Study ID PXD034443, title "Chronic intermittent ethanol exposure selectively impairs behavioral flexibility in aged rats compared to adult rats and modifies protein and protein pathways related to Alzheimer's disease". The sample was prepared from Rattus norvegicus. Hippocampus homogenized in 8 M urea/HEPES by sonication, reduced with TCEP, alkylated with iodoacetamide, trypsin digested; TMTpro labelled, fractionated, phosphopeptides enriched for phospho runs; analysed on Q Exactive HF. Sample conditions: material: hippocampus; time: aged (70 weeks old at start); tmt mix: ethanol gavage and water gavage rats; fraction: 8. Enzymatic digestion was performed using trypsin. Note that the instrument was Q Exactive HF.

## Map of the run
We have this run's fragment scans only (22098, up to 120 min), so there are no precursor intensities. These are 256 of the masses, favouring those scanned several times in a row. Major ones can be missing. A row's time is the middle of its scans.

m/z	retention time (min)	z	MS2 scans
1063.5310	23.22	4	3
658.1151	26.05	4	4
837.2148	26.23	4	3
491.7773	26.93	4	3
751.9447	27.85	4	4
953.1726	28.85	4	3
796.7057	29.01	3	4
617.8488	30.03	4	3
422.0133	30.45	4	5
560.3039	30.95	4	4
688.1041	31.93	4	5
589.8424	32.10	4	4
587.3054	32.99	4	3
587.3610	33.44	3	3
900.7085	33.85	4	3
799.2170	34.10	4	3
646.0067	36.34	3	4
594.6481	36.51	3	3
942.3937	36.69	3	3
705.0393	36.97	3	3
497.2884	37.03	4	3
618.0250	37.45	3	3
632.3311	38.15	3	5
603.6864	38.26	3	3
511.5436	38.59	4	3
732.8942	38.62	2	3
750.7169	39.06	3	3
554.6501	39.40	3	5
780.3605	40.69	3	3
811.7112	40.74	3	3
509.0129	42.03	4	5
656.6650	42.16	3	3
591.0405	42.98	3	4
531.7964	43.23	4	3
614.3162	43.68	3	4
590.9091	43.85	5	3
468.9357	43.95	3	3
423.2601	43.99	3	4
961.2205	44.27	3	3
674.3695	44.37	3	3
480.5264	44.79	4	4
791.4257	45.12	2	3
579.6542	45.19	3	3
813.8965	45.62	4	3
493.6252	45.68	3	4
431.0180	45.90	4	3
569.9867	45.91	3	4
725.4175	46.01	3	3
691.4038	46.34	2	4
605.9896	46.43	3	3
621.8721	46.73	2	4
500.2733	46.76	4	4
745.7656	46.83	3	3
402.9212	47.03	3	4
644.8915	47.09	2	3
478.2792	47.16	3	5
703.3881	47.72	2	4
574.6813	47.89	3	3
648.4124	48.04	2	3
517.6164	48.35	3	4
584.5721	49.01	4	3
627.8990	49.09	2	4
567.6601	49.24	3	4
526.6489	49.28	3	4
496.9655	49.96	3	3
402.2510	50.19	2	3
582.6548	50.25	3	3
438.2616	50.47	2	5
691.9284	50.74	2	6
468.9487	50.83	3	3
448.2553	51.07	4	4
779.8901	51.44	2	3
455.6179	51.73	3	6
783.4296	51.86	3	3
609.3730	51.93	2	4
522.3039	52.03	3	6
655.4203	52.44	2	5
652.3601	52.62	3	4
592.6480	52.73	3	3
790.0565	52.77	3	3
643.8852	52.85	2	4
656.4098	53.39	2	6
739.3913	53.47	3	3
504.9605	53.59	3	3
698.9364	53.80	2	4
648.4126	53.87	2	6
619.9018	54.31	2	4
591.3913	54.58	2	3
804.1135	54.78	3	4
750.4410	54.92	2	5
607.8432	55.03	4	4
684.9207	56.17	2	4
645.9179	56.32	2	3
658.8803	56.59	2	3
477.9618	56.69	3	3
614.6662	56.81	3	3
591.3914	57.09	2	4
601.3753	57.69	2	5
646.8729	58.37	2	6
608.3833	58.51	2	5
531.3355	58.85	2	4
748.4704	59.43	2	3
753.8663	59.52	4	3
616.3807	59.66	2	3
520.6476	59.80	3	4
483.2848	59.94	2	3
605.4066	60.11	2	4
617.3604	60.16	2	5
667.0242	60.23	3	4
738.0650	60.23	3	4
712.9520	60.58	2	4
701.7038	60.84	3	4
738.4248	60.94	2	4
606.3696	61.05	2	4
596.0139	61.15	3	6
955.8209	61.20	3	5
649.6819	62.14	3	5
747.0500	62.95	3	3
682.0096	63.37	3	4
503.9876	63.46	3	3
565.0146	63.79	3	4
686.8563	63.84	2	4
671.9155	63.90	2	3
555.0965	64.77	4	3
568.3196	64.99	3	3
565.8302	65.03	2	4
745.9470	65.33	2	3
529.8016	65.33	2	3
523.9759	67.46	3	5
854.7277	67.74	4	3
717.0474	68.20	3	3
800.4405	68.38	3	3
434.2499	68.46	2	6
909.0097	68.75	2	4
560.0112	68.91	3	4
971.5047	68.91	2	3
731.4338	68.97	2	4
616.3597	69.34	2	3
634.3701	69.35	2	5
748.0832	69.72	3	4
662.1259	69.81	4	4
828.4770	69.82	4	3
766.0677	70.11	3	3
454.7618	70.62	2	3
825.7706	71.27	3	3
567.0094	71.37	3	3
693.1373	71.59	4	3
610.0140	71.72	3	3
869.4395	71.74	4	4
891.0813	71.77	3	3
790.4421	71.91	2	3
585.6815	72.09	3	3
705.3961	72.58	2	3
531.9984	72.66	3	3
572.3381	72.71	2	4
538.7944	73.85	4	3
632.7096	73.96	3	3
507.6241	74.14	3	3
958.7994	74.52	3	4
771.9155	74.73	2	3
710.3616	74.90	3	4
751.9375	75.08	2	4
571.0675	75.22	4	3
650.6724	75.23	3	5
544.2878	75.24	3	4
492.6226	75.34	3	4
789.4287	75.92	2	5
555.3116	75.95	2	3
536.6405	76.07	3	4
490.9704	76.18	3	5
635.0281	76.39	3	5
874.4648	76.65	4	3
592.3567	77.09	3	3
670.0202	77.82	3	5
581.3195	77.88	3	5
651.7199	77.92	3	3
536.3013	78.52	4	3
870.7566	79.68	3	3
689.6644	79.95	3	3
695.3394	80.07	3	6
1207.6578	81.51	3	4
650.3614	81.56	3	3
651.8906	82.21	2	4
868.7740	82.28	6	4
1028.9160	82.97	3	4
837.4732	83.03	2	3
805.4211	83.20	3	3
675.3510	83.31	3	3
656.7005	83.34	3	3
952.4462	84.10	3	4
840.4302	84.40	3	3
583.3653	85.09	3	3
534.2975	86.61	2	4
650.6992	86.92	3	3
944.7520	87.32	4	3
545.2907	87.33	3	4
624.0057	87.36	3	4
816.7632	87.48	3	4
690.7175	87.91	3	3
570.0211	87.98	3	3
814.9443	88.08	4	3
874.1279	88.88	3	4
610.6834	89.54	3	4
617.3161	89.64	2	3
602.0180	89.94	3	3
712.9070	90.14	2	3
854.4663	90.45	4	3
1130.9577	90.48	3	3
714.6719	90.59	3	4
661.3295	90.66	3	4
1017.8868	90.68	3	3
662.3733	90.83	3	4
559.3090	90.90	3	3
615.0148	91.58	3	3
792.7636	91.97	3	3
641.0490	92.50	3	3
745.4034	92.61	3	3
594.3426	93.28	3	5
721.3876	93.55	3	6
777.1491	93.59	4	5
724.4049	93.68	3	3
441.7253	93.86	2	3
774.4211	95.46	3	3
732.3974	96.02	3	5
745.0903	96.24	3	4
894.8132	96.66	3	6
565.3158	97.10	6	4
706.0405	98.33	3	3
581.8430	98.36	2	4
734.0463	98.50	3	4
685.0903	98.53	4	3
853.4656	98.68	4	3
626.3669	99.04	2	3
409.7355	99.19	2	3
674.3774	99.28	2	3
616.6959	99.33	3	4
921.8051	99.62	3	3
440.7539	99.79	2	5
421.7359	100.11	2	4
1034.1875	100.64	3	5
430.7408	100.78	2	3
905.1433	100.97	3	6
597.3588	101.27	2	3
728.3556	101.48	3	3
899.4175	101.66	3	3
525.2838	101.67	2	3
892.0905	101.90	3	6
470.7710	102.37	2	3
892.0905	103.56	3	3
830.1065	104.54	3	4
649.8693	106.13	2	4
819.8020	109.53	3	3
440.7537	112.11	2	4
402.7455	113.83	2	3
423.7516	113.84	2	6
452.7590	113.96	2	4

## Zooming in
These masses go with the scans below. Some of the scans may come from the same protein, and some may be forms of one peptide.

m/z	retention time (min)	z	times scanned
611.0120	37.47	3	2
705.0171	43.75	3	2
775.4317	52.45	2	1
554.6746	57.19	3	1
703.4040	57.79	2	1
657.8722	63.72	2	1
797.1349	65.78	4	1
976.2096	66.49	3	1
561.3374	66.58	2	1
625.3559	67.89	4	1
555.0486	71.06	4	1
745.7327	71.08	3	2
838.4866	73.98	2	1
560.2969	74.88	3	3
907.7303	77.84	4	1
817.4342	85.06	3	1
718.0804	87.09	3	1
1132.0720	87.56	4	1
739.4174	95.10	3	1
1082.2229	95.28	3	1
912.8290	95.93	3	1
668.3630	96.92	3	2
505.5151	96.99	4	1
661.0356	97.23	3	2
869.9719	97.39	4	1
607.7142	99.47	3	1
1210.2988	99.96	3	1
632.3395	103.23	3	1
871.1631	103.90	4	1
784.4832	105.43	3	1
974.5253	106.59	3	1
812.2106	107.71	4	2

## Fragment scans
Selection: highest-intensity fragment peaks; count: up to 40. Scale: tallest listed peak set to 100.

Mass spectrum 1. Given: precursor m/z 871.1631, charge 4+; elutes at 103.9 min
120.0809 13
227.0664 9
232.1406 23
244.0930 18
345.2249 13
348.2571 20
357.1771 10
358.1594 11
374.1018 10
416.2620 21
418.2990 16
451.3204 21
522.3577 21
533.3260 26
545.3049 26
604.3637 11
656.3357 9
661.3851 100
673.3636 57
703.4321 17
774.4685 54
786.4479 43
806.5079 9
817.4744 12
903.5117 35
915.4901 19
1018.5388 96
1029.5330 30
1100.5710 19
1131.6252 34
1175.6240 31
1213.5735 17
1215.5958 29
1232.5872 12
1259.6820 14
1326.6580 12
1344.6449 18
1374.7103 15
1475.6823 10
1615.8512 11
Putative IDs: {"[+304.2071]-IDQIEDLQDQLEDM[+15.9949]MEDANEIQEALGR": "90%", "[+304.2071]-IDQIEDLQDQLEDMM[+15.9949]EDANEIQEALGR": "10%"}
The doubt is over which residue is modified.
Ion assignments for the leading candidate:
232.1406,y2
345.2249,y3
416.2620,y4
545.3049,y5
673.3636,y6
786.4479,y7
915.4901,y8
1029.5330,y9
1100.5710,y10
1215.5958,y11
1344.6449,y12
1475.6823,y13
418.2990,b1
533.3260,b2
661.3851,b3
774.4685,b4
903.5117,b5
1018.5388,b6
1131.6252,b7
1259.6820,b8
1374.7103,b9
1615.8512,b11
656.3357,y6-NH3
244.0930,int. DQ
357.1771,int. DQI
358.1594,int. IED

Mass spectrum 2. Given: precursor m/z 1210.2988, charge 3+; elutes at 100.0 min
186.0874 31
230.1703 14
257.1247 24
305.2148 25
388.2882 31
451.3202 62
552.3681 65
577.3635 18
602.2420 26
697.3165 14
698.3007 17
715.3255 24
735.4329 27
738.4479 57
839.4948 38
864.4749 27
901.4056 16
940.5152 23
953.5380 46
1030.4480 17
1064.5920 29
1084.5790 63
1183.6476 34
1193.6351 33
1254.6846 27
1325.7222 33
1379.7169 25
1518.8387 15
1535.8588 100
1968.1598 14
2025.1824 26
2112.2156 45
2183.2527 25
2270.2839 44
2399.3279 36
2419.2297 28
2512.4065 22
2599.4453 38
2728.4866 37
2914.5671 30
Putative IDs: {"NAATEDLWESLESASGK[+304.2071]PIAAVMNTWTK[+304.2071]": "99%"}
Ion assignments:
451.3202,y1
552.3681,y2
738.4479,y3
839.4948,y4
953.5380,y5
1084.5790,y6
1183.6476,y7
1254.6846,y8
1325.7222,y9
1535.8588,y11
1968.1598,y12
2025.1824,y13
2112.2156,y14
2183.2527,y15
2270.2839,y16
2399.3279,y17
2512.4065,y18
2599.4453,y19
2728.4866,y20
2914.5671,y21
186.0874,b2
257.1247,b3
602.2420,b6
715.3255,b7
901.4056,b8
1030.4480,b9
1518.8387,y11-NH3
697.3165,b7-H2O
698.3007,b7-NH3
577.3635,int. SGK[+304.2071]
305.2148,cleaved tag

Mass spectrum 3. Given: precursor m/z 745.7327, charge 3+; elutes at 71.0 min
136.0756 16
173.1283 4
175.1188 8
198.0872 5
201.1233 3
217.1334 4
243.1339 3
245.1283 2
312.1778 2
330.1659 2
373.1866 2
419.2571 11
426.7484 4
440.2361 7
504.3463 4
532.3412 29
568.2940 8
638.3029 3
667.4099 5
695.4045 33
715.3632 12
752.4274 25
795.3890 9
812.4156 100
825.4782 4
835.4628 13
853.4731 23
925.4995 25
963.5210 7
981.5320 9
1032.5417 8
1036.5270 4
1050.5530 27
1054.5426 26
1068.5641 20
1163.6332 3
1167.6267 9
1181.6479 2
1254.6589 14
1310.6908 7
Putative IDs: {"[+304.2071]-NLYGTQSLELPFQGAHR": "99%"}
Ion assignments:
175.1188,y1
312.1778,y2
440.2361,y4
568.2940,y5
715.3632,y6
812.4156,y7
925.4995,y8
1054.5426,y9
1167.6267,y10
1254.6589,y11
419.2571,b1
532.3412,b2
695.4045,b3
752.4274,b4
853.4731,b5
981.5320,b6
1068.5641,b7
1181.6479,b8
1310.6908,b9
795.3890,y7-NH3
1036.5270,y9-H2O
835.4628,b5-H2O
963.5210,b6-H2O
1050.5530,b7-H2O
1163.6332,b8-H2O
504.3463,a2
667.4099,a3
825.4782,a5
173.1283,int. SL-CO
201.1233,int. SL
217.1334,int. PF-CO
243.1339,int. LE
245.1283,int. PF
330.1659,int. SLE
373.1866,int. PFQ
638.3029,int. PFQGAH
136.0756,imm(Y)

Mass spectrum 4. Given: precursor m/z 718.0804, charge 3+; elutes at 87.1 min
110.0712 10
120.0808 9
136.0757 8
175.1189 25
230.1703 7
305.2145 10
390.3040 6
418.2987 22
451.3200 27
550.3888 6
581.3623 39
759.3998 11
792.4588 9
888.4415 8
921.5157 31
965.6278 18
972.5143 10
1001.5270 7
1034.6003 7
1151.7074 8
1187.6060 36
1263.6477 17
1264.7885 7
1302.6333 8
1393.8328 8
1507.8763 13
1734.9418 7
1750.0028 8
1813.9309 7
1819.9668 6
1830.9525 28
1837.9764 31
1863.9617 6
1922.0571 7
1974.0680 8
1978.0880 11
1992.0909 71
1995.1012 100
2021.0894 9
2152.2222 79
Putative IDs: {"[+304.2071]-LK[+304.2071]DWIENLEIDR": "99%"}
Ion assignments:
175.1189,y1
759.3998,y6
888.4415,y7
1001.5270,y8
1187.6060,y9
1302.6333,y10
1734.9418,y11
418.2987,b1
965.6278,b3
1151.7074,b4
1264.7885,b5
1393.8328,b6
1507.8763,b7
1750.0028,b9
390.3040,a1
2152.2222,precursor
305.2145,cleaved tag

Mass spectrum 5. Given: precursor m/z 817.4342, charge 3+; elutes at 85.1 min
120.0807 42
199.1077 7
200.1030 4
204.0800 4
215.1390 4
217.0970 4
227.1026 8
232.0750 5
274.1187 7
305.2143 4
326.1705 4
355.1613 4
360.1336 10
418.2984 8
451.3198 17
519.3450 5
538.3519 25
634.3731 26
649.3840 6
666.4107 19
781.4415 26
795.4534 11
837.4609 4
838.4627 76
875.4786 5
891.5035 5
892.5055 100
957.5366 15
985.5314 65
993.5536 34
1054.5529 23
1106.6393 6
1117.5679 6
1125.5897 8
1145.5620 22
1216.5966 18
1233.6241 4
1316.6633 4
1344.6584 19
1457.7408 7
Putative IDs: {"[+304.2071]-LTDFGFC[+57.0215]AQITPEQSK[+304.2071]": "99%"}
Ion assignments:
451.3198,y1
538.3519,y2
666.4107,y3
795.4534,y4
892.5055,y5
993.5536,y6
1106.6393,y7
418.2984,b1
519.3450,b2
634.3731,b3
781.4415,b4
838.4627,b5
985.5314,b6
1145.5620,b7
1216.5966,b8
1344.6584,b9
1457.7408,b10
649.3840,y3-NH3
875.4786,y5-NH3
957.5366,a6
1117.5679,a7
1316.6633,a9
199.1077,int. TP
200.1030,int. AQ
204.0800,int. C[+57.0215]A-CO
215.1390,int. IT
227.1026,int. PE
232.0750,int. C[+57.0215]A
355.1613,int. PEQ
360.1336,int. C[+57.0215]AQ
120.0807,imm(F)
305.2143,cleaved tag

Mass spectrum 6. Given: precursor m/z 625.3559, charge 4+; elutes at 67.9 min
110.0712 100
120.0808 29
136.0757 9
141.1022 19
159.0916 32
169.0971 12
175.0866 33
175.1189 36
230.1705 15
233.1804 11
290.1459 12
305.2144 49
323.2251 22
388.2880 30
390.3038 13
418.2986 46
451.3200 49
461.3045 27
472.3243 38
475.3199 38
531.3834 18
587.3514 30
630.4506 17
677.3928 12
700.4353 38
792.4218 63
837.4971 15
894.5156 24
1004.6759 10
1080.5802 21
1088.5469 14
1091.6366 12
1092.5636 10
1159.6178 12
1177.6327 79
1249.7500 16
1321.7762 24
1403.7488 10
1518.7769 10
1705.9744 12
Putative IDs: {"[+304.2071]-LGW[+15.9949]DPK[+304.2071]PGEGHLDALLR": "90%"}
Ion assignments:
175.1189,y1
472.3243,y4
587.3514,y5
700.4353,y6
837.4971,y7
894.5156,y8
1080.5802,y10
1177.6327,y11
418.2986,b1
475.3199,b2
677.3928,b3
792.4218,b4
1321.7762,b6
1159.6178,y11-H2O
390.3038,a1
110.0712,imm(H)
159.0916,imm(W)
305.2144,cleaved tag

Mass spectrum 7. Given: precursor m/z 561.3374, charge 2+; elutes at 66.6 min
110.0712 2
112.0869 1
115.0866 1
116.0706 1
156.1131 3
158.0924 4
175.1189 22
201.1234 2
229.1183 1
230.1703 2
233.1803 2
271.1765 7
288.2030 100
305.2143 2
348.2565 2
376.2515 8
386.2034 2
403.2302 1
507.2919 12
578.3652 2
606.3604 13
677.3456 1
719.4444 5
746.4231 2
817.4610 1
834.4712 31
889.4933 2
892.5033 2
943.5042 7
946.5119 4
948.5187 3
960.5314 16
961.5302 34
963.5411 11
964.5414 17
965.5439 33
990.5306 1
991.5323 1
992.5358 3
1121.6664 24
Putative IDs: {"[+304.2071]-AMVLDLR": "99%"}
Ion assignments:
175.1189,y1
288.2030,y2
403.2302,y3
746.4231,y6
376.2515,b1
507.2919,b2
606.3604,b3
719.4444,b4
834.4712,b5
158.0924,y1-NH3
271.1765,y2-NH3
386.2034,y3-NH3
348.2565,a1
578.3652,a3
1121.6664,precursor
201.1234,int. LD-CO
229.1183,int. LD
112.0869,imm(R-NH3)
305.2143,cleaved tag

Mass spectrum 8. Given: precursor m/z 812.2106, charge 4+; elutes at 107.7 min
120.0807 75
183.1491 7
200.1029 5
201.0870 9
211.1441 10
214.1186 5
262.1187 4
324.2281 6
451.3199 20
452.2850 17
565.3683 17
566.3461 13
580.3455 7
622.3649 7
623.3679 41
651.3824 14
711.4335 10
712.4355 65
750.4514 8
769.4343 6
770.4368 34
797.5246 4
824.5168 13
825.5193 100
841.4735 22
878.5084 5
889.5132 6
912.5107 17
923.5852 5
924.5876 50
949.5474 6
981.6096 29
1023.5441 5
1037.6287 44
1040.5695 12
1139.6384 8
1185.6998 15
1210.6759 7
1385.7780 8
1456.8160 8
Putative IDs: {"[+304.2071]-FLFLVGGFAEAPLLQQAVQAAFGDK[+304.2071]": "99%"}
Ion assignments:
451.3199,y1
566.3461,y2
623.3679,y3
770.4368,y4
841.4735,y5
912.5107,y6
1040.5695,y7
1139.6384,y8
1210.6759,y9
452.2850,b1
565.3683,b2
712.4355,b3
825.5193,b4
924.5876,b5
981.6096,b6
1185.6998,b8
1385.7780,b10
1456.8160,b11
1023.5441,y7-NH3
797.5246,a4
183.1491,int. PL-CO
200.1029,int. QA
201.0870,int. AE
211.1441,int. PL
214.1186,int. VGG
262.1187,int. GGF
324.2281,int. PLL
580.3455,int. PLLQQ
651.3824,int. PLLQQA
120.0807,imm(F)

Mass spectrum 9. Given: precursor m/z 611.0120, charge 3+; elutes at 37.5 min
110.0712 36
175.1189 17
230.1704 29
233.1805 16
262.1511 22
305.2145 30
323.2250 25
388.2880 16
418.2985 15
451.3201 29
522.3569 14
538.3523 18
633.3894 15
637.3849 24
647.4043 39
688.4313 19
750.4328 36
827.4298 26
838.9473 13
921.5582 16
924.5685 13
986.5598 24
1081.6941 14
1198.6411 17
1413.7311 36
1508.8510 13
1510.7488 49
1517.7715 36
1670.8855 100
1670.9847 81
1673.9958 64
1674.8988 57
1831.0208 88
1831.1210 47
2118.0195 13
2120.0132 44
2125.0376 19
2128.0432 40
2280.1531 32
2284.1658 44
Putative IDs: {"[+304.2071]-ISGAPDK[+304.2071]YESR": "90%"}
Ion assignments:
175.1189,y1
262.1511,y2
986.5598,y5
1198.6411,y7
1413.7311,y10
418.2985,b1
633.3894,b4
1831.0208,precursor
305.2145,cleaved tag

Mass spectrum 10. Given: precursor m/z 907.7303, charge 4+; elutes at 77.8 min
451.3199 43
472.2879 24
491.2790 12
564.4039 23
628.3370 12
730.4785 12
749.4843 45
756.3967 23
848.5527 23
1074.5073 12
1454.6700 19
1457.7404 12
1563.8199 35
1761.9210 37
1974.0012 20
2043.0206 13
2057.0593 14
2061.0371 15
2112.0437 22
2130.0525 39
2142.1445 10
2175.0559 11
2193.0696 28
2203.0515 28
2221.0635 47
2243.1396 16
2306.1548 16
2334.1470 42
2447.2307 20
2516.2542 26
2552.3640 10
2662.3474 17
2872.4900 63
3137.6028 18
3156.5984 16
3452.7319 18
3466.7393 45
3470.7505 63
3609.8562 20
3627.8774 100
Putative IDs: {"[+304.2071]-IQHSITAQDHQPTPDSC[+57.0215]IISM[+15.9949]VVGQLK[+304.2071]": "90%"}
Ion assignments:
451.3199,y1
564.4039,y2
749.4843,y4
848.5527,y5
1563.8199,b11
1761.9210,b13
1974.0012,b15
2061.0371,b16
2221.0635,b17
2334.1470,b18
2447.2307,b19
2043.0206,b16-H2O
2203.0515,b17-H2O
2516.2542,b20-H2O
2193.0696,a17
2306.1548,a18

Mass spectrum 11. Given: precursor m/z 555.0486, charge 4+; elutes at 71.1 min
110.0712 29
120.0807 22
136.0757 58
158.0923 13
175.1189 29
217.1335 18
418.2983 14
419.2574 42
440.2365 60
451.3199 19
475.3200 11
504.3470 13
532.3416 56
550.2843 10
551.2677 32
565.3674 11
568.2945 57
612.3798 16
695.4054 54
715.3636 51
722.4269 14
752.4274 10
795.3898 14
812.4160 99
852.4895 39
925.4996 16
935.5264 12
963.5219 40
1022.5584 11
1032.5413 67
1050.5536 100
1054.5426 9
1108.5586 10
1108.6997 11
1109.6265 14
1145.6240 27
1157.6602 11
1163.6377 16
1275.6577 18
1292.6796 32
Compared with scan 3, the neutral mass is about 18.01 Da lighter. The peaks in common include that scan's b4, y1, y4, y5, y6, y7, y8 and y9. Shifted by that mass: that scan's b6 to 963.5219, b7 to 1050.5536, b8 to 1163.6377, b9 to 1292.6796.
Putative IDs: {"[+304.2071]-NLYGT[-18.0106]QSLELPFQGAHR": "65%", "[+304.2071]-NLYGTQS[-18.0106]LELPFQGAHR": "20%"}
The doubt is over which residue is modified.
Ion assignments for the leading candidate:
175.1189,y1
440.2365,y4
568.2945,y5
715.3636,y6
812.4160,y7
925.4996,y8
1054.5426,y9
419.2574,b1
532.3416,b2
695.4054,b3
752.4274,b4
963.5219,b6
1050.5536,b7
1163.6377,b8
1292.6796,b9
158.0923,y1-NH3
551.2677,y5-NH3
795.3898,y7-NH3
1032.5413,b7-H2O
1145.6240,b8-H2O
1275.6577,b9-NH3
504.3470,a2
935.5264,a6
1022.5584,a7
110.0712,imm(H)
120.0807,imm(F)
136.0757,imm(Y)

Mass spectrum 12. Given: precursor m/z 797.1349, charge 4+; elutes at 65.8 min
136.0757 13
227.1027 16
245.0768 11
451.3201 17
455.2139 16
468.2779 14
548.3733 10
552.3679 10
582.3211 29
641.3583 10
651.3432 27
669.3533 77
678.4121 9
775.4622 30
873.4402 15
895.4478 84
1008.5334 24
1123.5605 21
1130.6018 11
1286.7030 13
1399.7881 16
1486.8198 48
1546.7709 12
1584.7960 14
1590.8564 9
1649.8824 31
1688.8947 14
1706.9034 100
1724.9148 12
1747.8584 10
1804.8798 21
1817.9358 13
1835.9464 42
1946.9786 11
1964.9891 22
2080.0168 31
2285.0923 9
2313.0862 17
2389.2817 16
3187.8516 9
Putative IDs: {"[+304.2071]-YNSPELDEEGYSIRPEEPGS[+79.9663]TK[+304.2071]": "95%"}
Ion assignments:
451.3201,y1
552.3679,y2
873.4402,y5
1584.7960,y11
1747.8584,y12
1804.8798,y13
468.2779,b1
582.3211,b2
669.3533,b3
895.4478,b5
1008.5334,b6
1123.5605,b7
2313.0862,b17
678.4121,y4-H3PO4
775.4622,y5-H3PO4
1130.6018,y8-H3PO4
1286.7030,y9-H3PO4
1399.7881,y10-H3PO4
1486.8198,y11-H3PO4
1649.8824,y12-H3PO4
1706.9034,y13-H3PO4
1835.9464,y14-H3PO4
1964.9891,y15-H3PO4
2080.0168,y16-H3PO4
651.3432,b3-H2O
641.3583,a3
2285.0923,a17
227.1027,int. PE
245.0768,int. DE
455.2139,int. PELD
136.0757,imm(Y)

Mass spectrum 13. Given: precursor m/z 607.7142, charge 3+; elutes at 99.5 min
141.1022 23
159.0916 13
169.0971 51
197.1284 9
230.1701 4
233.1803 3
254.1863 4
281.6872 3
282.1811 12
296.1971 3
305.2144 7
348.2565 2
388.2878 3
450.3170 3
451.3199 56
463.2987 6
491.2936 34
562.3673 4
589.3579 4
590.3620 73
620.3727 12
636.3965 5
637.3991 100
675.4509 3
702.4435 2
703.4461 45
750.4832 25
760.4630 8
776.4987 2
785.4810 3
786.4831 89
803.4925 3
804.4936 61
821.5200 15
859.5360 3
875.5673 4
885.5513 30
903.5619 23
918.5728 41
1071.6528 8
Putative IDs: {"[+304.2071]-WVITVPAIWK[+304.2071]": "75%", "[+304.2071]-WVLTVPAIWK[+304.2071]": "20%"}
These differ only by I and L, which have the same mass.
Ion assignments for the leading candidate:
451.3199,y1
637.3991,y2
750.4832,y3
821.5200,y4
918.5728,y5
491.2936,b1
590.3620,b2
703.4461,b3
804.4936,b4
903.5619,b5
1071.6528,b7
620.3727,y2-NH3
786.4831,b4-H2O
885.5513,b5-H2O
463.2987,a1
562.3673,a2
675.4509,a3
776.4987,a4
875.5673,a5
141.1022,int. PA-CO
169.0971,int. PA
197.1284,int. VP
282.1811,int. PAI
159.0916,imm(W)
305.2144,cleaved tag

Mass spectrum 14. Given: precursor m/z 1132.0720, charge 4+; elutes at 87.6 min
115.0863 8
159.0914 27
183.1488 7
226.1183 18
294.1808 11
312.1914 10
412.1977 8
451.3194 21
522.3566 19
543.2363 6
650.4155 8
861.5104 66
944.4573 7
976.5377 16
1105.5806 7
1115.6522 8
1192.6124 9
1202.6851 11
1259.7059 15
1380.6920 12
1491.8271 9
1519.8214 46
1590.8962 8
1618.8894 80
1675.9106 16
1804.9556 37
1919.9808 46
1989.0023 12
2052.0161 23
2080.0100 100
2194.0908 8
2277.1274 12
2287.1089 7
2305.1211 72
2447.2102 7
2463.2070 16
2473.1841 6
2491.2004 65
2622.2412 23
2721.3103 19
Putative IDs: {"[+304.2071]-K[+304.2071]FC[+57.0215]ASGPYVGEDC[+57.0215]PQWMVPITISTSEDPNQAK[+304.2071]": "99%"}
Ion assignments:
451.3194,y1
522.3566,y2
650.4155,y3
861.5104,y5
976.5377,y6
1105.5806,y7
1192.6124,y8
1380.6920,y10
1115.6522,b4
1202.6851,b5
1259.7059,b6
1519.8214,b8
1618.8894,b9
1675.9106,b10
1804.9556,b11
1919.9808,b12
2080.0100,b13
2305.1211,b15
2491.2004,b16
2622.2412,b17
2721.3103,b18
2287.1089,b15-H2O
2473.1841,b16-H2O
1491.8271,a8
1590.8962,a9
2052.0161,a13
2277.1274,a15
2463.2070,a16
226.1183,int. PQ
294.1808,int. PIT-H2O
312.1914,int. PIT
412.1977,int. PQW
543.2363,int. PQWM
159.0914,imm(W)

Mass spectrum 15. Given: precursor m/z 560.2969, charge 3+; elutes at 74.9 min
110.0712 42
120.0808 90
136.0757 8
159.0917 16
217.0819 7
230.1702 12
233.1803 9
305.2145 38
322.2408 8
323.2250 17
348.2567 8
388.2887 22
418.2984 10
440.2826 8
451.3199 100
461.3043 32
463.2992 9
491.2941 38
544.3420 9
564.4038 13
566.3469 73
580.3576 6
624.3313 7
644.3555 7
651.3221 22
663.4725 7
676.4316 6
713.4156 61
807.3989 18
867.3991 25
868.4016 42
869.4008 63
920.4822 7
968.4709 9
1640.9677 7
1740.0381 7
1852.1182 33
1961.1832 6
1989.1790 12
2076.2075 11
Putative IDs: {"[+304.2071]-WC[+57.0215]TDVFDK[+304.2071]": "99%"}
Ion assignments:
451.3199,y1
566.3469,y2
713.4156,y3
491.2941,b1
651.3221,b2
867.3991,b4
463.2992,a1
217.0819,int. TD
120.0808,imm(F)
159.0917,imm(W)
305.2145,cleaved tag

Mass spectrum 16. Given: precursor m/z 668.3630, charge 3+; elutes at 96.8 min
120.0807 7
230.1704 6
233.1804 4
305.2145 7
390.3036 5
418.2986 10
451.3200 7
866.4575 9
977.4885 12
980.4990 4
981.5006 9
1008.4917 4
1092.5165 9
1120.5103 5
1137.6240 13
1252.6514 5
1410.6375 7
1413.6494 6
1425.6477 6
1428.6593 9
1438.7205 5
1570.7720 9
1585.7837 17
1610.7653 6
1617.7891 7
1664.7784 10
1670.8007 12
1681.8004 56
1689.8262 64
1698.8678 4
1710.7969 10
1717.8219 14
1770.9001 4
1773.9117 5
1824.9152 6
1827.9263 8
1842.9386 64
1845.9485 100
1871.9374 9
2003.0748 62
Putative IDs: {"[+304.2071]-IFGEDFIEQFK[+304.2071] with a sodium ion in place of a proton (+21.982 Da) (unlocalised)": "40%", "none of these": "60%"}
Ion assignments:
451.3200,y1
1137.6240,y6
1252.6514,y7
1438.7205,y9
1585.7837,y10
418.2986,b1
866.4575,b5
390.3036,a1
2003.0748,precursor
120.0807,imm(F)
305.2145,cleaved tag

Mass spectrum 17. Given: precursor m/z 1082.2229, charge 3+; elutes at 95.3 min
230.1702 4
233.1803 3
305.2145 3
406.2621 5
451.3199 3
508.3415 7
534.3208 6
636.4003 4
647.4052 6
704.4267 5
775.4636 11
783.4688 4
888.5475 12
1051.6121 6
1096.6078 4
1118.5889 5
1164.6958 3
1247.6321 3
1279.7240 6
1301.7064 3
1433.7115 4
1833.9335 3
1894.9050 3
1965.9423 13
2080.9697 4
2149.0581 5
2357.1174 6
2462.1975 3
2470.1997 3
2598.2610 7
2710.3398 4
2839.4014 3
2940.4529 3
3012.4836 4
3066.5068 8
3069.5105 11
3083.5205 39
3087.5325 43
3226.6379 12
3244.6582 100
Putative IDs: {"[+304.2071]-TQLGAIYIDASC[+57.0215]LTWEGQQFQGK[+304.2071] + a sodium ion in place of a proton (+21.982 Da) (site open)": "90%"}
Ion assignments:
451.3199,y1
508.3415,y2
636.4003,y3
783.4688,y4
1096.6078,y7
1247.6321,y8
1433.7115,y9
1894.9050,y13
1965.9423,y14
2080.9697,y15
2357.1174,y17
2470.1997,y18
2598.2610,y20
2839.4014,y22
406.2621,b1
534.3208,b2
647.4052,b3
704.4267,b4
775.4636,b5
888.5475,b6
1051.6121,b7
1164.6958,b8
1279.7240,b9
2149.0581,b16
2462.1975,b19
3244.6582,precursor
305.2145,cleaved tag

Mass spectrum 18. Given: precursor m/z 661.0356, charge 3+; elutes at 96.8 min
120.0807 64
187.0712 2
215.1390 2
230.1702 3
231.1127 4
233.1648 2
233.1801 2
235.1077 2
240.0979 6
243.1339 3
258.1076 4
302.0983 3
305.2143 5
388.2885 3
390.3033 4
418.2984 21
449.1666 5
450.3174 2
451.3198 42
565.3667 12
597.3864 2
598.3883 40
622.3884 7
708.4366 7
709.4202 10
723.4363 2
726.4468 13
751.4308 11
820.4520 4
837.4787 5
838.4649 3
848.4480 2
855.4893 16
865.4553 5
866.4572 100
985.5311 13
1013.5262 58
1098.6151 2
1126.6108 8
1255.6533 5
Putative IDs: {"[+304.2071]-IFGEDFIEQFK[+304.2071]": "99%"}
Ion assignments:
451.3198,y1
598.3883,y2
726.4468,y3
855.4893,y4
418.2984,b1
565.3667,b2
622.3884,b3
751.4308,b4
866.4572,b5
1013.5262,b6
1126.6108,b7
1255.6533,b8
708.4366,y3-H2O
709.4202,y3-NH3
837.4787,y4-H2O
838.4649,y4-NH3
1098.6151,y6-NH3
848.4480,b5-H2O
390.3033,a1
723.4363,a4
985.5311,a6
187.0712,int. GE
215.1390,int. IE-CO
240.0979,int. EQ-H2O
243.1339,int. IE
258.1076,int. EQ
302.0983,int. GED
449.1666,int. FGED
120.0807,imm(F)
305.2143,cleaved tag

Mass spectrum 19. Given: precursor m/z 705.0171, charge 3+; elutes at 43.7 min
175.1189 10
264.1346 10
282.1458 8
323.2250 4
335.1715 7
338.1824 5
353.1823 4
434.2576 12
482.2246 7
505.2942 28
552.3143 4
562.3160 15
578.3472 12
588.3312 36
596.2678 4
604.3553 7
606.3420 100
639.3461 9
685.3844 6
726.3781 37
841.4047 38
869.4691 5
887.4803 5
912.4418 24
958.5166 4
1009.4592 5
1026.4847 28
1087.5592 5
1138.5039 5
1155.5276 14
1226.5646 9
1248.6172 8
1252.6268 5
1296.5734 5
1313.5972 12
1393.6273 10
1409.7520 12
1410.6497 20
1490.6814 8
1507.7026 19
Putative IDs: {"[+304.2071]-EATPPSAENAN[+0.9840]SSTLYR": "99%"}
Ion assignments:
175.1189,y1
338.1824,y2
552.3143,y4
639.3461,y5
726.3781,y6
841.4047,y7
912.4418,y8
1026.4847,y9
1155.5276,y10
1226.5646,y11
1313.5972,y12
1410.6497,y13
1507.7026,y14
434.2576,b1
505.2942,b2
606.3420,b3
887.4803,b6
958.5166,b7
1087.5592,b8
1009.4592,y9-NH3
1138.5039,y10-NH3
1296.5734,y12-NH3
1393.6273,y13-NH3
1490.6814,y14-NH3
588.3312,b3-H2O
685.3844,b4-H2O
869.4691,b6-H2O
578.3472,a3
264.1346,int. PPS-H2O
282.1458,int. PPS
353.1823,int. PPSA
482.2246,int. PPSAE
596.2678,int. PPSAEN

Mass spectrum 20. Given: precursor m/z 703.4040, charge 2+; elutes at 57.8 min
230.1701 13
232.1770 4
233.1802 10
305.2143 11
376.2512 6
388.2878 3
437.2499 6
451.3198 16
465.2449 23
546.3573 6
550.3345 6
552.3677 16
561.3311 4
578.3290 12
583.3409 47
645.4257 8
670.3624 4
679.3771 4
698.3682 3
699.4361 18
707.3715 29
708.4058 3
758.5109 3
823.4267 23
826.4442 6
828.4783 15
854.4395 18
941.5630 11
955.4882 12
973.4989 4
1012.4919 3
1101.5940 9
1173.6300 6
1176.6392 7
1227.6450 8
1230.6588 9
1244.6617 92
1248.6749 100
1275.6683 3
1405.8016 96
Putative IDs: {"[+304.2071]-MEAAFTK[+304.2071]": "75%", "none of these": "25%"}
Ion assignments:
451.3198,y1
552.3677,y2
699.4361,y3
707.3715,b4
854.4395,b5
955.4882,b6
679.3771,a4
826.4442,a5
1405.8016,precursor
305.2143,cleaved tag

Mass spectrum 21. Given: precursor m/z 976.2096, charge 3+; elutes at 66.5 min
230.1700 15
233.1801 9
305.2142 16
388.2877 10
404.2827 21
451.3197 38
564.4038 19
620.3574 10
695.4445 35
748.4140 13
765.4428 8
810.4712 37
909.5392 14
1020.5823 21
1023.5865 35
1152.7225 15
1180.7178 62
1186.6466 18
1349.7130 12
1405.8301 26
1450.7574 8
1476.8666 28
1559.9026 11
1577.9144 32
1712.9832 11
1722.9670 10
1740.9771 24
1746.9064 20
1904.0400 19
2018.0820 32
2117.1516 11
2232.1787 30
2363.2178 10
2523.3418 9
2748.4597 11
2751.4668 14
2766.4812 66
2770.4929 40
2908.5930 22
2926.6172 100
Putative IDs: {"[+304.2071]-VSEQK[+304.2071]PQATYYNVDMLK[+304.2071]": "99%"}
Ion assignments:
451.3197,y1
564.4038,y2
695.4445,y3
810.4712,y4
909.5392,y5
1023.5865,y6
1186.6466,y7
1349.7130,y8
1450.7574,y9
1746.9064,y12
2523.3418,y16
404.2827,b1
620.3574,b3
748.4140,b4
1180.7178,b5
1405.8301,b7
1476.8666,b8
1577.9144,b9
1740.9771,b10
1904.0400,b11
2018.0820,b12
2117.1516,b13
2232.1787,b14
2363.2178,b15
1559.9026,b9-H2O
1722.9670,b10-H2O
1152.7225,a5
1712.9832,a10
2926.6172,precursor
305.2142,cleaved tag

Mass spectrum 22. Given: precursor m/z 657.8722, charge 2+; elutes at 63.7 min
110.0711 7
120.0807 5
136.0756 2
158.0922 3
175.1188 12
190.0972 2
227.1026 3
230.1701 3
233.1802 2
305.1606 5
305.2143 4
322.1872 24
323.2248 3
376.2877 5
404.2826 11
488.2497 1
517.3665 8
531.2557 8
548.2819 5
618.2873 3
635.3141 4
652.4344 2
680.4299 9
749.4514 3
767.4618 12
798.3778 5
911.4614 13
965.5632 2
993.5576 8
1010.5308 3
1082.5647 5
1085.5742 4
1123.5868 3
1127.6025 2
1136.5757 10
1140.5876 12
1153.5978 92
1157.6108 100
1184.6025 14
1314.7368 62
Putative IDs: {"[+304.2071]-VLYSPEFR": "99%"}
Ion assignments:
175.1188,y1
322.1872,y2
548.2819,y4
635.3141,y5
798.3778,y6
911.4614,y7
404.2826,b1
517.3665,b2
680.4299,b3
767.4618,b4
993.5576,b6
158.0922,y1-NH3
305.1606,y2-NH3
531.2557,y4-NH3
618.2873,y5-NH3
749.4514,b4-H2O
376.2877,a1
652.4344,a3
965.5632,a6
1314.7368,precursor
120.0807,imm(F)
136.0756,imm(Y)
305.2143,cleaved tag

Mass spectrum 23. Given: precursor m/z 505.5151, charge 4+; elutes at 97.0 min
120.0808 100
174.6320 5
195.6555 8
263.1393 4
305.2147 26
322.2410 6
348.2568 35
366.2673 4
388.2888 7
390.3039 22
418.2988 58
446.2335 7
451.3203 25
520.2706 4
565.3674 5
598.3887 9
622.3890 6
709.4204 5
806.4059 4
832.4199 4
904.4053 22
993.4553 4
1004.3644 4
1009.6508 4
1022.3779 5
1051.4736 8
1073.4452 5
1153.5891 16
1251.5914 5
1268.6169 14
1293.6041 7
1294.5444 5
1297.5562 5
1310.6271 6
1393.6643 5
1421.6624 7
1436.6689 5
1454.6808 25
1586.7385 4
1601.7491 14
Compared with scan 18, the neutral mass is about 37.95 Da heavier. Recurring here: that scan's b1, b2, b3, y1 and y2. Moved by the same mass: scan 18's b8 to 1293.6041.
Putative IDs: {"[+304.2071]-IFGEDFIEQFK[+304.2071] with a calcium ion in place of two protons (+37.947 Da); the site is not settled": "90%"}
Ion assignments:
451.3203,y1
598.3887,y2
1153.5891,y6
1268.6169,y7
1454.6808,y9
1601.7491,y10
418.2988,b1
565.3674,b2
622.3890,b3
1293.6041,b8
1421.6624,b9
709.4204,y3-NH3
1251.5914,y7-NH3
1436.6689,y9-H2O
390.3039,a1
1393.6643,a9
120.0808,imm(F)
305.2147,cleaved tag

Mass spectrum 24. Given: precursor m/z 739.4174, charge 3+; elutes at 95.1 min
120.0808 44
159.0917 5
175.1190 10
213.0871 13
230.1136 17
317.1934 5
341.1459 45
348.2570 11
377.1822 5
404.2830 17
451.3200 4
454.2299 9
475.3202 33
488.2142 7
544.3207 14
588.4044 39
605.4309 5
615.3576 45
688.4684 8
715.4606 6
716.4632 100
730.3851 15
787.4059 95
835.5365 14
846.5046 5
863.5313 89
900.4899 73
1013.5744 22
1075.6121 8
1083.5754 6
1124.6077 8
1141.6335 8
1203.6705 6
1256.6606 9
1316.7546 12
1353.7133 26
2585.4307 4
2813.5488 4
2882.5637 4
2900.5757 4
Putative IDs: {"[+304.2071]-VALQFPDQLLGDAGAVAAR": "99%"}
Ion assignments:
175.1190,y1
317.1934,y3
544.3207,y6
615.3576,y7
730.3851,y8
787.4059,y9
900.4899,y10
1013.5744,y11
1141.6335,y12
1256.6606,y13
1353.7133,y14
404.2830,b1
475.3202,b2
588.4044,b3
716.4632,b4
863.5313,b5
1075.6121,b7
1203.6705,b8
1316.7546,b9
1124.6077,y12-NH3
846.5046,b5-NH3
688.4684,a4
835.5365,a5
213.0871,int. PD
341.1459,int. PDQ
454.2299,int. PDQL
488.2142,int. QFPD
120.0808,imm(F)

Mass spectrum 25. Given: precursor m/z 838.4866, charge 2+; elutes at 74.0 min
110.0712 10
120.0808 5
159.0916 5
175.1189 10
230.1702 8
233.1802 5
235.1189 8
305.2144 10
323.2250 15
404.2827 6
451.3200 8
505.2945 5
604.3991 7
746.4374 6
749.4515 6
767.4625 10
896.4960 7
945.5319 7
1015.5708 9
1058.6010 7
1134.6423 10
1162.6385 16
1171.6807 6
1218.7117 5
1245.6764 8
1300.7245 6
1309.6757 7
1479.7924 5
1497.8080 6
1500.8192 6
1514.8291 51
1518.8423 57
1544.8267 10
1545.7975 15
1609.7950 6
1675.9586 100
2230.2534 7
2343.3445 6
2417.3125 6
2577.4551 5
Putative IDs: {"[+304.2071]-AELQAQLAALSTR": "90%"}
Ion assignments:
175.1189,y1
1171.6807,y11
1300.7245,y12
505.2945,b2
746.4374,b4
945.5319,b6
1675.9586,precursor
305.2144,cleaved tag

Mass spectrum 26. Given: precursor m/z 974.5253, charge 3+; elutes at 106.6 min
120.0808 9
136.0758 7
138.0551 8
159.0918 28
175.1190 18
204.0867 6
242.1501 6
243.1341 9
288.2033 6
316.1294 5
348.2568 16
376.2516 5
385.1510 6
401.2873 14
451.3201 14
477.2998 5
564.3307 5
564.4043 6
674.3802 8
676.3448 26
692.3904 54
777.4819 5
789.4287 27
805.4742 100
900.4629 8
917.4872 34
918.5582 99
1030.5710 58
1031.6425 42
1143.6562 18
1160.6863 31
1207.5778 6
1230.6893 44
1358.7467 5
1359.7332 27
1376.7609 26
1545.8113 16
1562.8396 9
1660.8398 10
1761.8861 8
Putative IDs: {"[+304.2071]-ATSQLLLETDWESILQIC[+57.0215]DLIR": "99%"}
Ion assignments:
175.1190,y1
288.2033,y2
401.2873,y3
676.3448,y5
789.4287,y6
917.4872,y7
1030.5710,y8
1143.6562,y9
1230.6893,y10
1359.7332,y11
1545.8113,y12
1660.8398,y13
1761.8861,y14
376.2516,b1
477.2998,b2
564.3307,b3
692.3904,b4
805.4742,b5
918.5582,b6
1031.6425,b7
1160.6863,b8
1376.7609,b10
1562.8396,b11
900.4629,y7-NH3
674.3802,b4-H2O
1358.7467,b10-H2O
348.2568,a1
777.4819,a5
242.1501,int. QL
243.1341,int. LE
316.1294,int. WE
159.0918,imm(W)

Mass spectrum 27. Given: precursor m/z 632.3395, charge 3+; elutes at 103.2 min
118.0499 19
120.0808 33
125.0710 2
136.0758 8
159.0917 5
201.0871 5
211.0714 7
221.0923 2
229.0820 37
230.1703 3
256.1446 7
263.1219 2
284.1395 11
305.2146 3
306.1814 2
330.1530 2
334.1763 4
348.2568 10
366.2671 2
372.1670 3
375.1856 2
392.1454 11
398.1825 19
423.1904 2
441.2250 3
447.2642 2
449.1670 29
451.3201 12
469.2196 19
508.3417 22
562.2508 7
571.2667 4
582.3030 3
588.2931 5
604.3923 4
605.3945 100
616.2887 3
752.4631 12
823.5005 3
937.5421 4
Putative IDs: unassigned

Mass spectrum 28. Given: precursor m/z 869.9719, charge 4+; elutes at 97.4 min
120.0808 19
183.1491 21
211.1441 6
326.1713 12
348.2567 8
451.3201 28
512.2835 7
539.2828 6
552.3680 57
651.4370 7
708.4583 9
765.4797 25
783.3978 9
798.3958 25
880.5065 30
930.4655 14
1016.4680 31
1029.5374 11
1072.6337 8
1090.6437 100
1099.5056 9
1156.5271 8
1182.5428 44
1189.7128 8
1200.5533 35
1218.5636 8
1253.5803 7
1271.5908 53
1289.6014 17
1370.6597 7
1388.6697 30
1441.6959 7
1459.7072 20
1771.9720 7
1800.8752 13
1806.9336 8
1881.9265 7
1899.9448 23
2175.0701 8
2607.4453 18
Putative IDs: {"[+304.2071]-YNTDAM[+15.9949]TTAVALNNVQFLVPIDGGVTK[+304.2071]": "99%"}
Ion assignments:
451.3201,y1
552.3680,y2
651.4370,y3
708.4583,y4
765.4797,y5
880.5065,y6
1090.6437,y8
1189.7128,y9
798.3958,b4
1016.4680,b6
1218.5636,b8
1289.6014,b9
1388.6697,b10
1459.7072,b11
1800.8752,b14
1899.9448,b15
2175.0701,b17
1072.6337,y8-H2O
1099.5056,b7-H2O
1200.5533,b8-H2O
1271.5908,b9-H2O
1370.6597,b10-H2O
1441.6959,b11-H2O
1881.9265,b15-H2O
183.1491,int. PI-CO
211.1441,int. PI
326.1713,int. PID
539.2828,int. PIDGGV
120.0808,imm(F)

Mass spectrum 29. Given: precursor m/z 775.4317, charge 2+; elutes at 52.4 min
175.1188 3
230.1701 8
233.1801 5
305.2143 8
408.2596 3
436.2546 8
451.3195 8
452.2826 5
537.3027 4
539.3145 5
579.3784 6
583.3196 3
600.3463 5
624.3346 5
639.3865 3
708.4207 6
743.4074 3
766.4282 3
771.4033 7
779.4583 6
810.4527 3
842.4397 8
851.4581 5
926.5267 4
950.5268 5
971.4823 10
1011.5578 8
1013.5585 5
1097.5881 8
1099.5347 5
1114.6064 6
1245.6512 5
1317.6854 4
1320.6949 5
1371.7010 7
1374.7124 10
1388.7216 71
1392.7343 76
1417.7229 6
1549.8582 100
Putative IDs: {"[+304.2071]-MTSFAEQK[+304.2071]": "98%"}
Ion assignments:
451.3195,y1
579.3784,y2
708.4207,y3
779.4583,y4
926.5267,y5
1013.5585,y6
1114.6064,y7
436.2546,b1
537.3027,b2
624.3346,b3
771.4033,b4
842.4397,b5
971.4823,b6
1099.5347,b7
1097.5881,y7-NH3
408.2596,a1
743.4074,a4
766.4282,precursor-H2O++
1549.8582,precursor
305.2143,cleaved tag

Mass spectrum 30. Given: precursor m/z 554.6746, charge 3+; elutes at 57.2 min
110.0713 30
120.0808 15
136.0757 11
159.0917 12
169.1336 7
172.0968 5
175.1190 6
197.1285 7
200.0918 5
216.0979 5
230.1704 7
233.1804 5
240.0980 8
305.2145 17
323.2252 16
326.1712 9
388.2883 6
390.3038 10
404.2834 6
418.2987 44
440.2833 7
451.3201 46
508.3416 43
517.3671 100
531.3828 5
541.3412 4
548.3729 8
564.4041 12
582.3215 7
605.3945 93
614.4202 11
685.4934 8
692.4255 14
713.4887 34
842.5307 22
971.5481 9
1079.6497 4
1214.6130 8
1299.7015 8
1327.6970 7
Putative IDs: {"[+304.2071]-IVPVEQSPGK[+304.2071]": "99%"}
Ion assignments:
451.3201,y1
508.3416,y2
605.3945,y3
692.4255,y4
418.2987,b1
517.3671,b2
614.4202,b3
713.4887,b4
842.5307,b5
390.3038,a1
685.4934,a4
169.1336,int. VP-CO
197.1285,int. VP
216.0979,int. QS
326.1712,int. PVE
305.2145,cleaved tag

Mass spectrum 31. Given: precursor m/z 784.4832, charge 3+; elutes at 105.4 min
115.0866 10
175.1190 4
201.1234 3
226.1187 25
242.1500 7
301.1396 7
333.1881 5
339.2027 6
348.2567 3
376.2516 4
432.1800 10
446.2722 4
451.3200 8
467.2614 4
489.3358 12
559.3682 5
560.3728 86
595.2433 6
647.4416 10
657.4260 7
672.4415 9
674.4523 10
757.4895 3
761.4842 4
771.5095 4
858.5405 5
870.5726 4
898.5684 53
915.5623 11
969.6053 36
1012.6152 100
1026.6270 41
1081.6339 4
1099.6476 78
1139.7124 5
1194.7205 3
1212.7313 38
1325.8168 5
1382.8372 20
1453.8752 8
Putative IDs: {"[+304.2071]-ALAPQLAGLLSPGSVLLLSAR": "99%"}
Ion assignments:
175.1190,y1
333.1881,y3
446.2722,y4
672.4415,y6
771.5095,y7
858.5405,y8
915.5623,y9
1012.6152,y10
1099.6476,y11
1212.7313,y12
1325.8168,y13
1382.8372,y14
1453.8752,y15
376.2516,b1
489.3358,b2
560.3728,b3
657.4260,b4
898.5684,b6
969.6053,b7
1026.6270,b8
1139.7124,b9
1081.6339,y11-H2O
1194.7205,y12-H2O
348.2567,a1
870.5726,a6
201.1234,int. LS
226.1187,int. PQ
242.1500,int. QL
339.2027,int. PQL
467.2614,int. PQLAG

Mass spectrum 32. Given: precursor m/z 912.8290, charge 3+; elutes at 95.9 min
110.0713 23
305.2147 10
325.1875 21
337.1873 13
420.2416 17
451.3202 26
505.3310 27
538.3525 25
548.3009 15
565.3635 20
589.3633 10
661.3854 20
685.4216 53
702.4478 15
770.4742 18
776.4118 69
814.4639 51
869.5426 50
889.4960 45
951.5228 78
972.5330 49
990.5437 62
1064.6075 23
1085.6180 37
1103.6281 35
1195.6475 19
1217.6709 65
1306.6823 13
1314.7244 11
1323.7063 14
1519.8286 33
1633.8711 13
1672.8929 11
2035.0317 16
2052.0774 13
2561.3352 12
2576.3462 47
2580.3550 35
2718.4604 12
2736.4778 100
Putative IDs: {"[+304.2071]-DQIDITINPVQMLHEFSK[+304.2071]": "90%"}
Ion assignments:
451.3202,y1
538.3525,y2
685.4216,y3
814.4639,y4
951.5228,y5
1064.6075,y6
1195.6475,y7
1323.7063,y8
1519.8286,y10
1633.8711,y11
420.2416,b1
548.3009,b2
661.3854,b3
776.4118,b4
889.4960,b5
990.5437,b6
1103.6281,b7
1217.6709,b8
1314.7244,b9
1672.8929,b12
2052.0774,b15
1306.6823,y8-NH3
972.5330,b6-H2O
1085.6180,b7-H2O
2736.4778,precursor
325.1875,int. INP
110.0713,imm(H)
305.2147,cleaved tag

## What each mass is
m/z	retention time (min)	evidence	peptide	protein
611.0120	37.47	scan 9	[+304.2071]-ISGAPDK[+304.2071]YESR	a variant or close relative of Mag
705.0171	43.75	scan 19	[+304.2071]-EATPPSAENAN[+0.9840]SSTLYR	Pak3
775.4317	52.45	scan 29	[+304.2071]-MTSFAEQK[+304.2071]	Camsap2
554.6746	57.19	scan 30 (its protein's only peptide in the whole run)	[+304.2071]-IVPVEQSPGK[+304.2071]	Cnst (rests on one peptide)
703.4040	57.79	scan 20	[+304.2071]-MEAAFTK[+304.2071] (uncertain)	Camsap2, if the peptide is right
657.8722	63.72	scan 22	[+304.2071]-VLYSPEFR	Mag
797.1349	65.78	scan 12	[+304.2071]-YNSPELDEEGYSIRPEEPGS[+79.9663]TK[+304.2071]	Sgip1
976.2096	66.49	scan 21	[+304.2071]-VSEQK[+304.2071]PQATYYNVDMLK[+304.2071]	Sgip1
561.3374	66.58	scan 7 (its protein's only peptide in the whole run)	[+304.2071]-AMVLDLR	Psme2 (rests on one peptide)
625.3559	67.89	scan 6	[+304.2071]-LGW[+15.9949]DPK[+304.2071]PGEGHLDALLR	Npepps
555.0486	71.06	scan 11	[+304.2071]-NLYGT[-18.0106]QSLELPFQGAHR (site uncertain)	Mag
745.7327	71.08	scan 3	[+304.2071]-NLYGTQSLELPFQGAHR	Mag
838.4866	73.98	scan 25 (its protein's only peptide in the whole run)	[+304.2071]-AELQAQLAALSTR	Golga3 (rests on one peptide)
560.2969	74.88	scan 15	[+304.2071]-WC[+57.0215]TDVFDK[+304.2071]	Hspa12a
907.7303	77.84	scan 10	[+304.2071]-IQHSITAQDHQPTPDSC[+57.0215]IISM[+15.9949]VVGQLK[+304.2071]	Nutf2
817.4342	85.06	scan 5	[+304.2071]-LTDFGFC[+57.0215]AQITPEQSK[+304.2071]	Pak3 (or a close relative)
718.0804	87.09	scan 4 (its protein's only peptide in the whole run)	[+304.2071]-LK[+304.2071]DWIENLEIDR	Abca5 (rests on one peptide)
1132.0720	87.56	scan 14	[+304.2071]-K[+304.2071]FC[+57.0215]ASGPYVGEDC[+57.0215]PQWMVPITISTSEDPNQAK[+304.2071]	Npepps
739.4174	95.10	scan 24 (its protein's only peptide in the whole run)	[+304.2071]-VALQFPDQLLGDAGAVAAR	Dph2 (rests on one peptide)
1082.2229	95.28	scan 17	[+304.2071]-TQLGAIYIDASC[+57.0215]LTWEGQQFQGK[+304.2071] with a sodium ion in place of a proton (+21.982 Da); the site is not settled	Nutf2
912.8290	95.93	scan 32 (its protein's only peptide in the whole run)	[+304.2071]-DQIDITINPVQMLHEFSK[+304.2071]	Adam23 (rests on one peptide)
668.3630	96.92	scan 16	[+304.2071]-IFGEDFIEQFK[+304.2071] plus a sodium ion in place of a proton (+21.982 Da), site not determined (only a guess)	Hspa12a, if the peptide is right
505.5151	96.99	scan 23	[+304.2071]-IFGEDFIEQFK[+304.2071] and a calcium ion in place of two protons (+37.947 Da), position not fixed by the fragments	Hspa12a
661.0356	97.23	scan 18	[+304.2071]-IFGEDFIEQFK[+304.2071]	Hspa12a
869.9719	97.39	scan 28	[+304.2071]-YNTDAM[+15.9949]TTAVALNNVQFLVPIDGGVTK[+304.2071]	Sgip1
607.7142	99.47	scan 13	[+304.2071]-WVITVPAIWK[+304.2071] (I or L uncertain)	Hspa12a
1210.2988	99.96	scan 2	NAATEDLWESLESASGK[+304.2071]PIAAVMNTWTK[+304.2071]	Npepps
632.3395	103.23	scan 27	unlabelled	-
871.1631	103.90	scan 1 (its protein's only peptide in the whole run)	[+304.2071]-IDQIEDLQDQLEDM[+15.9949]MEDANEIQEALGR (site uncertain)	Chmp5 (rests on one peptide)
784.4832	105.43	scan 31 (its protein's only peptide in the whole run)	[+304.2071]-ALAPQLAGLLSPGSVLLLSAR	Spr (rests on one peptide)
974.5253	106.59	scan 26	[+304.2071]-ATSQLLLETDWESILQIC[+57.0215]DLIR	Hgs
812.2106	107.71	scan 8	[+304.2071]-FLFLVGGFAEAPLLQQAVQAAFGDK[+304.2071]	Hspa12a

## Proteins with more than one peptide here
- Scans 2, 6 and 14: 3 peptides of Aminopeptidase (Npepps, F1M9V7). These scans cover residues 473-500, 526-557 and 691-707 of its 920 residues.
- Scans 3, 9, 11 and 22: 3 peptides of Myelin-associated glycoprotein (Mag, P07722) or of its close relatives.
- Scans 5 and 19: 2 peptides of Serine/threonine-protein kinase PAK 3 (Pak3, Q62829). These scans cover residues 219-235 and 403-418 of its 544 residues. 1 of the peptides could also come from a close relative.
- Scans 8, 13, 15, 18 and 23: 4 peptides of Heat shock 70 kDa protein 12A (Hspa12a, A0A8I6A691). These scans cover residues 215-224, 378-388, 493-517 and 579-586 of its 691 residues. Scan 16 may belong here too.
- Scans 10 and 17: 2 peptides of Nuclear transport factor 2 (Nutf2, P61972). These scans cover residues 27-49 and 64-90 of its 127 residues.
- Scans 12, 21 and 28: 3 peptides of SH3-containing GRB2-like protein 3-interacting protein 1 (Sgip1, P0DJJ3). These scans cover residues 76-97, 658-674 and 708-734 of its 827 residues.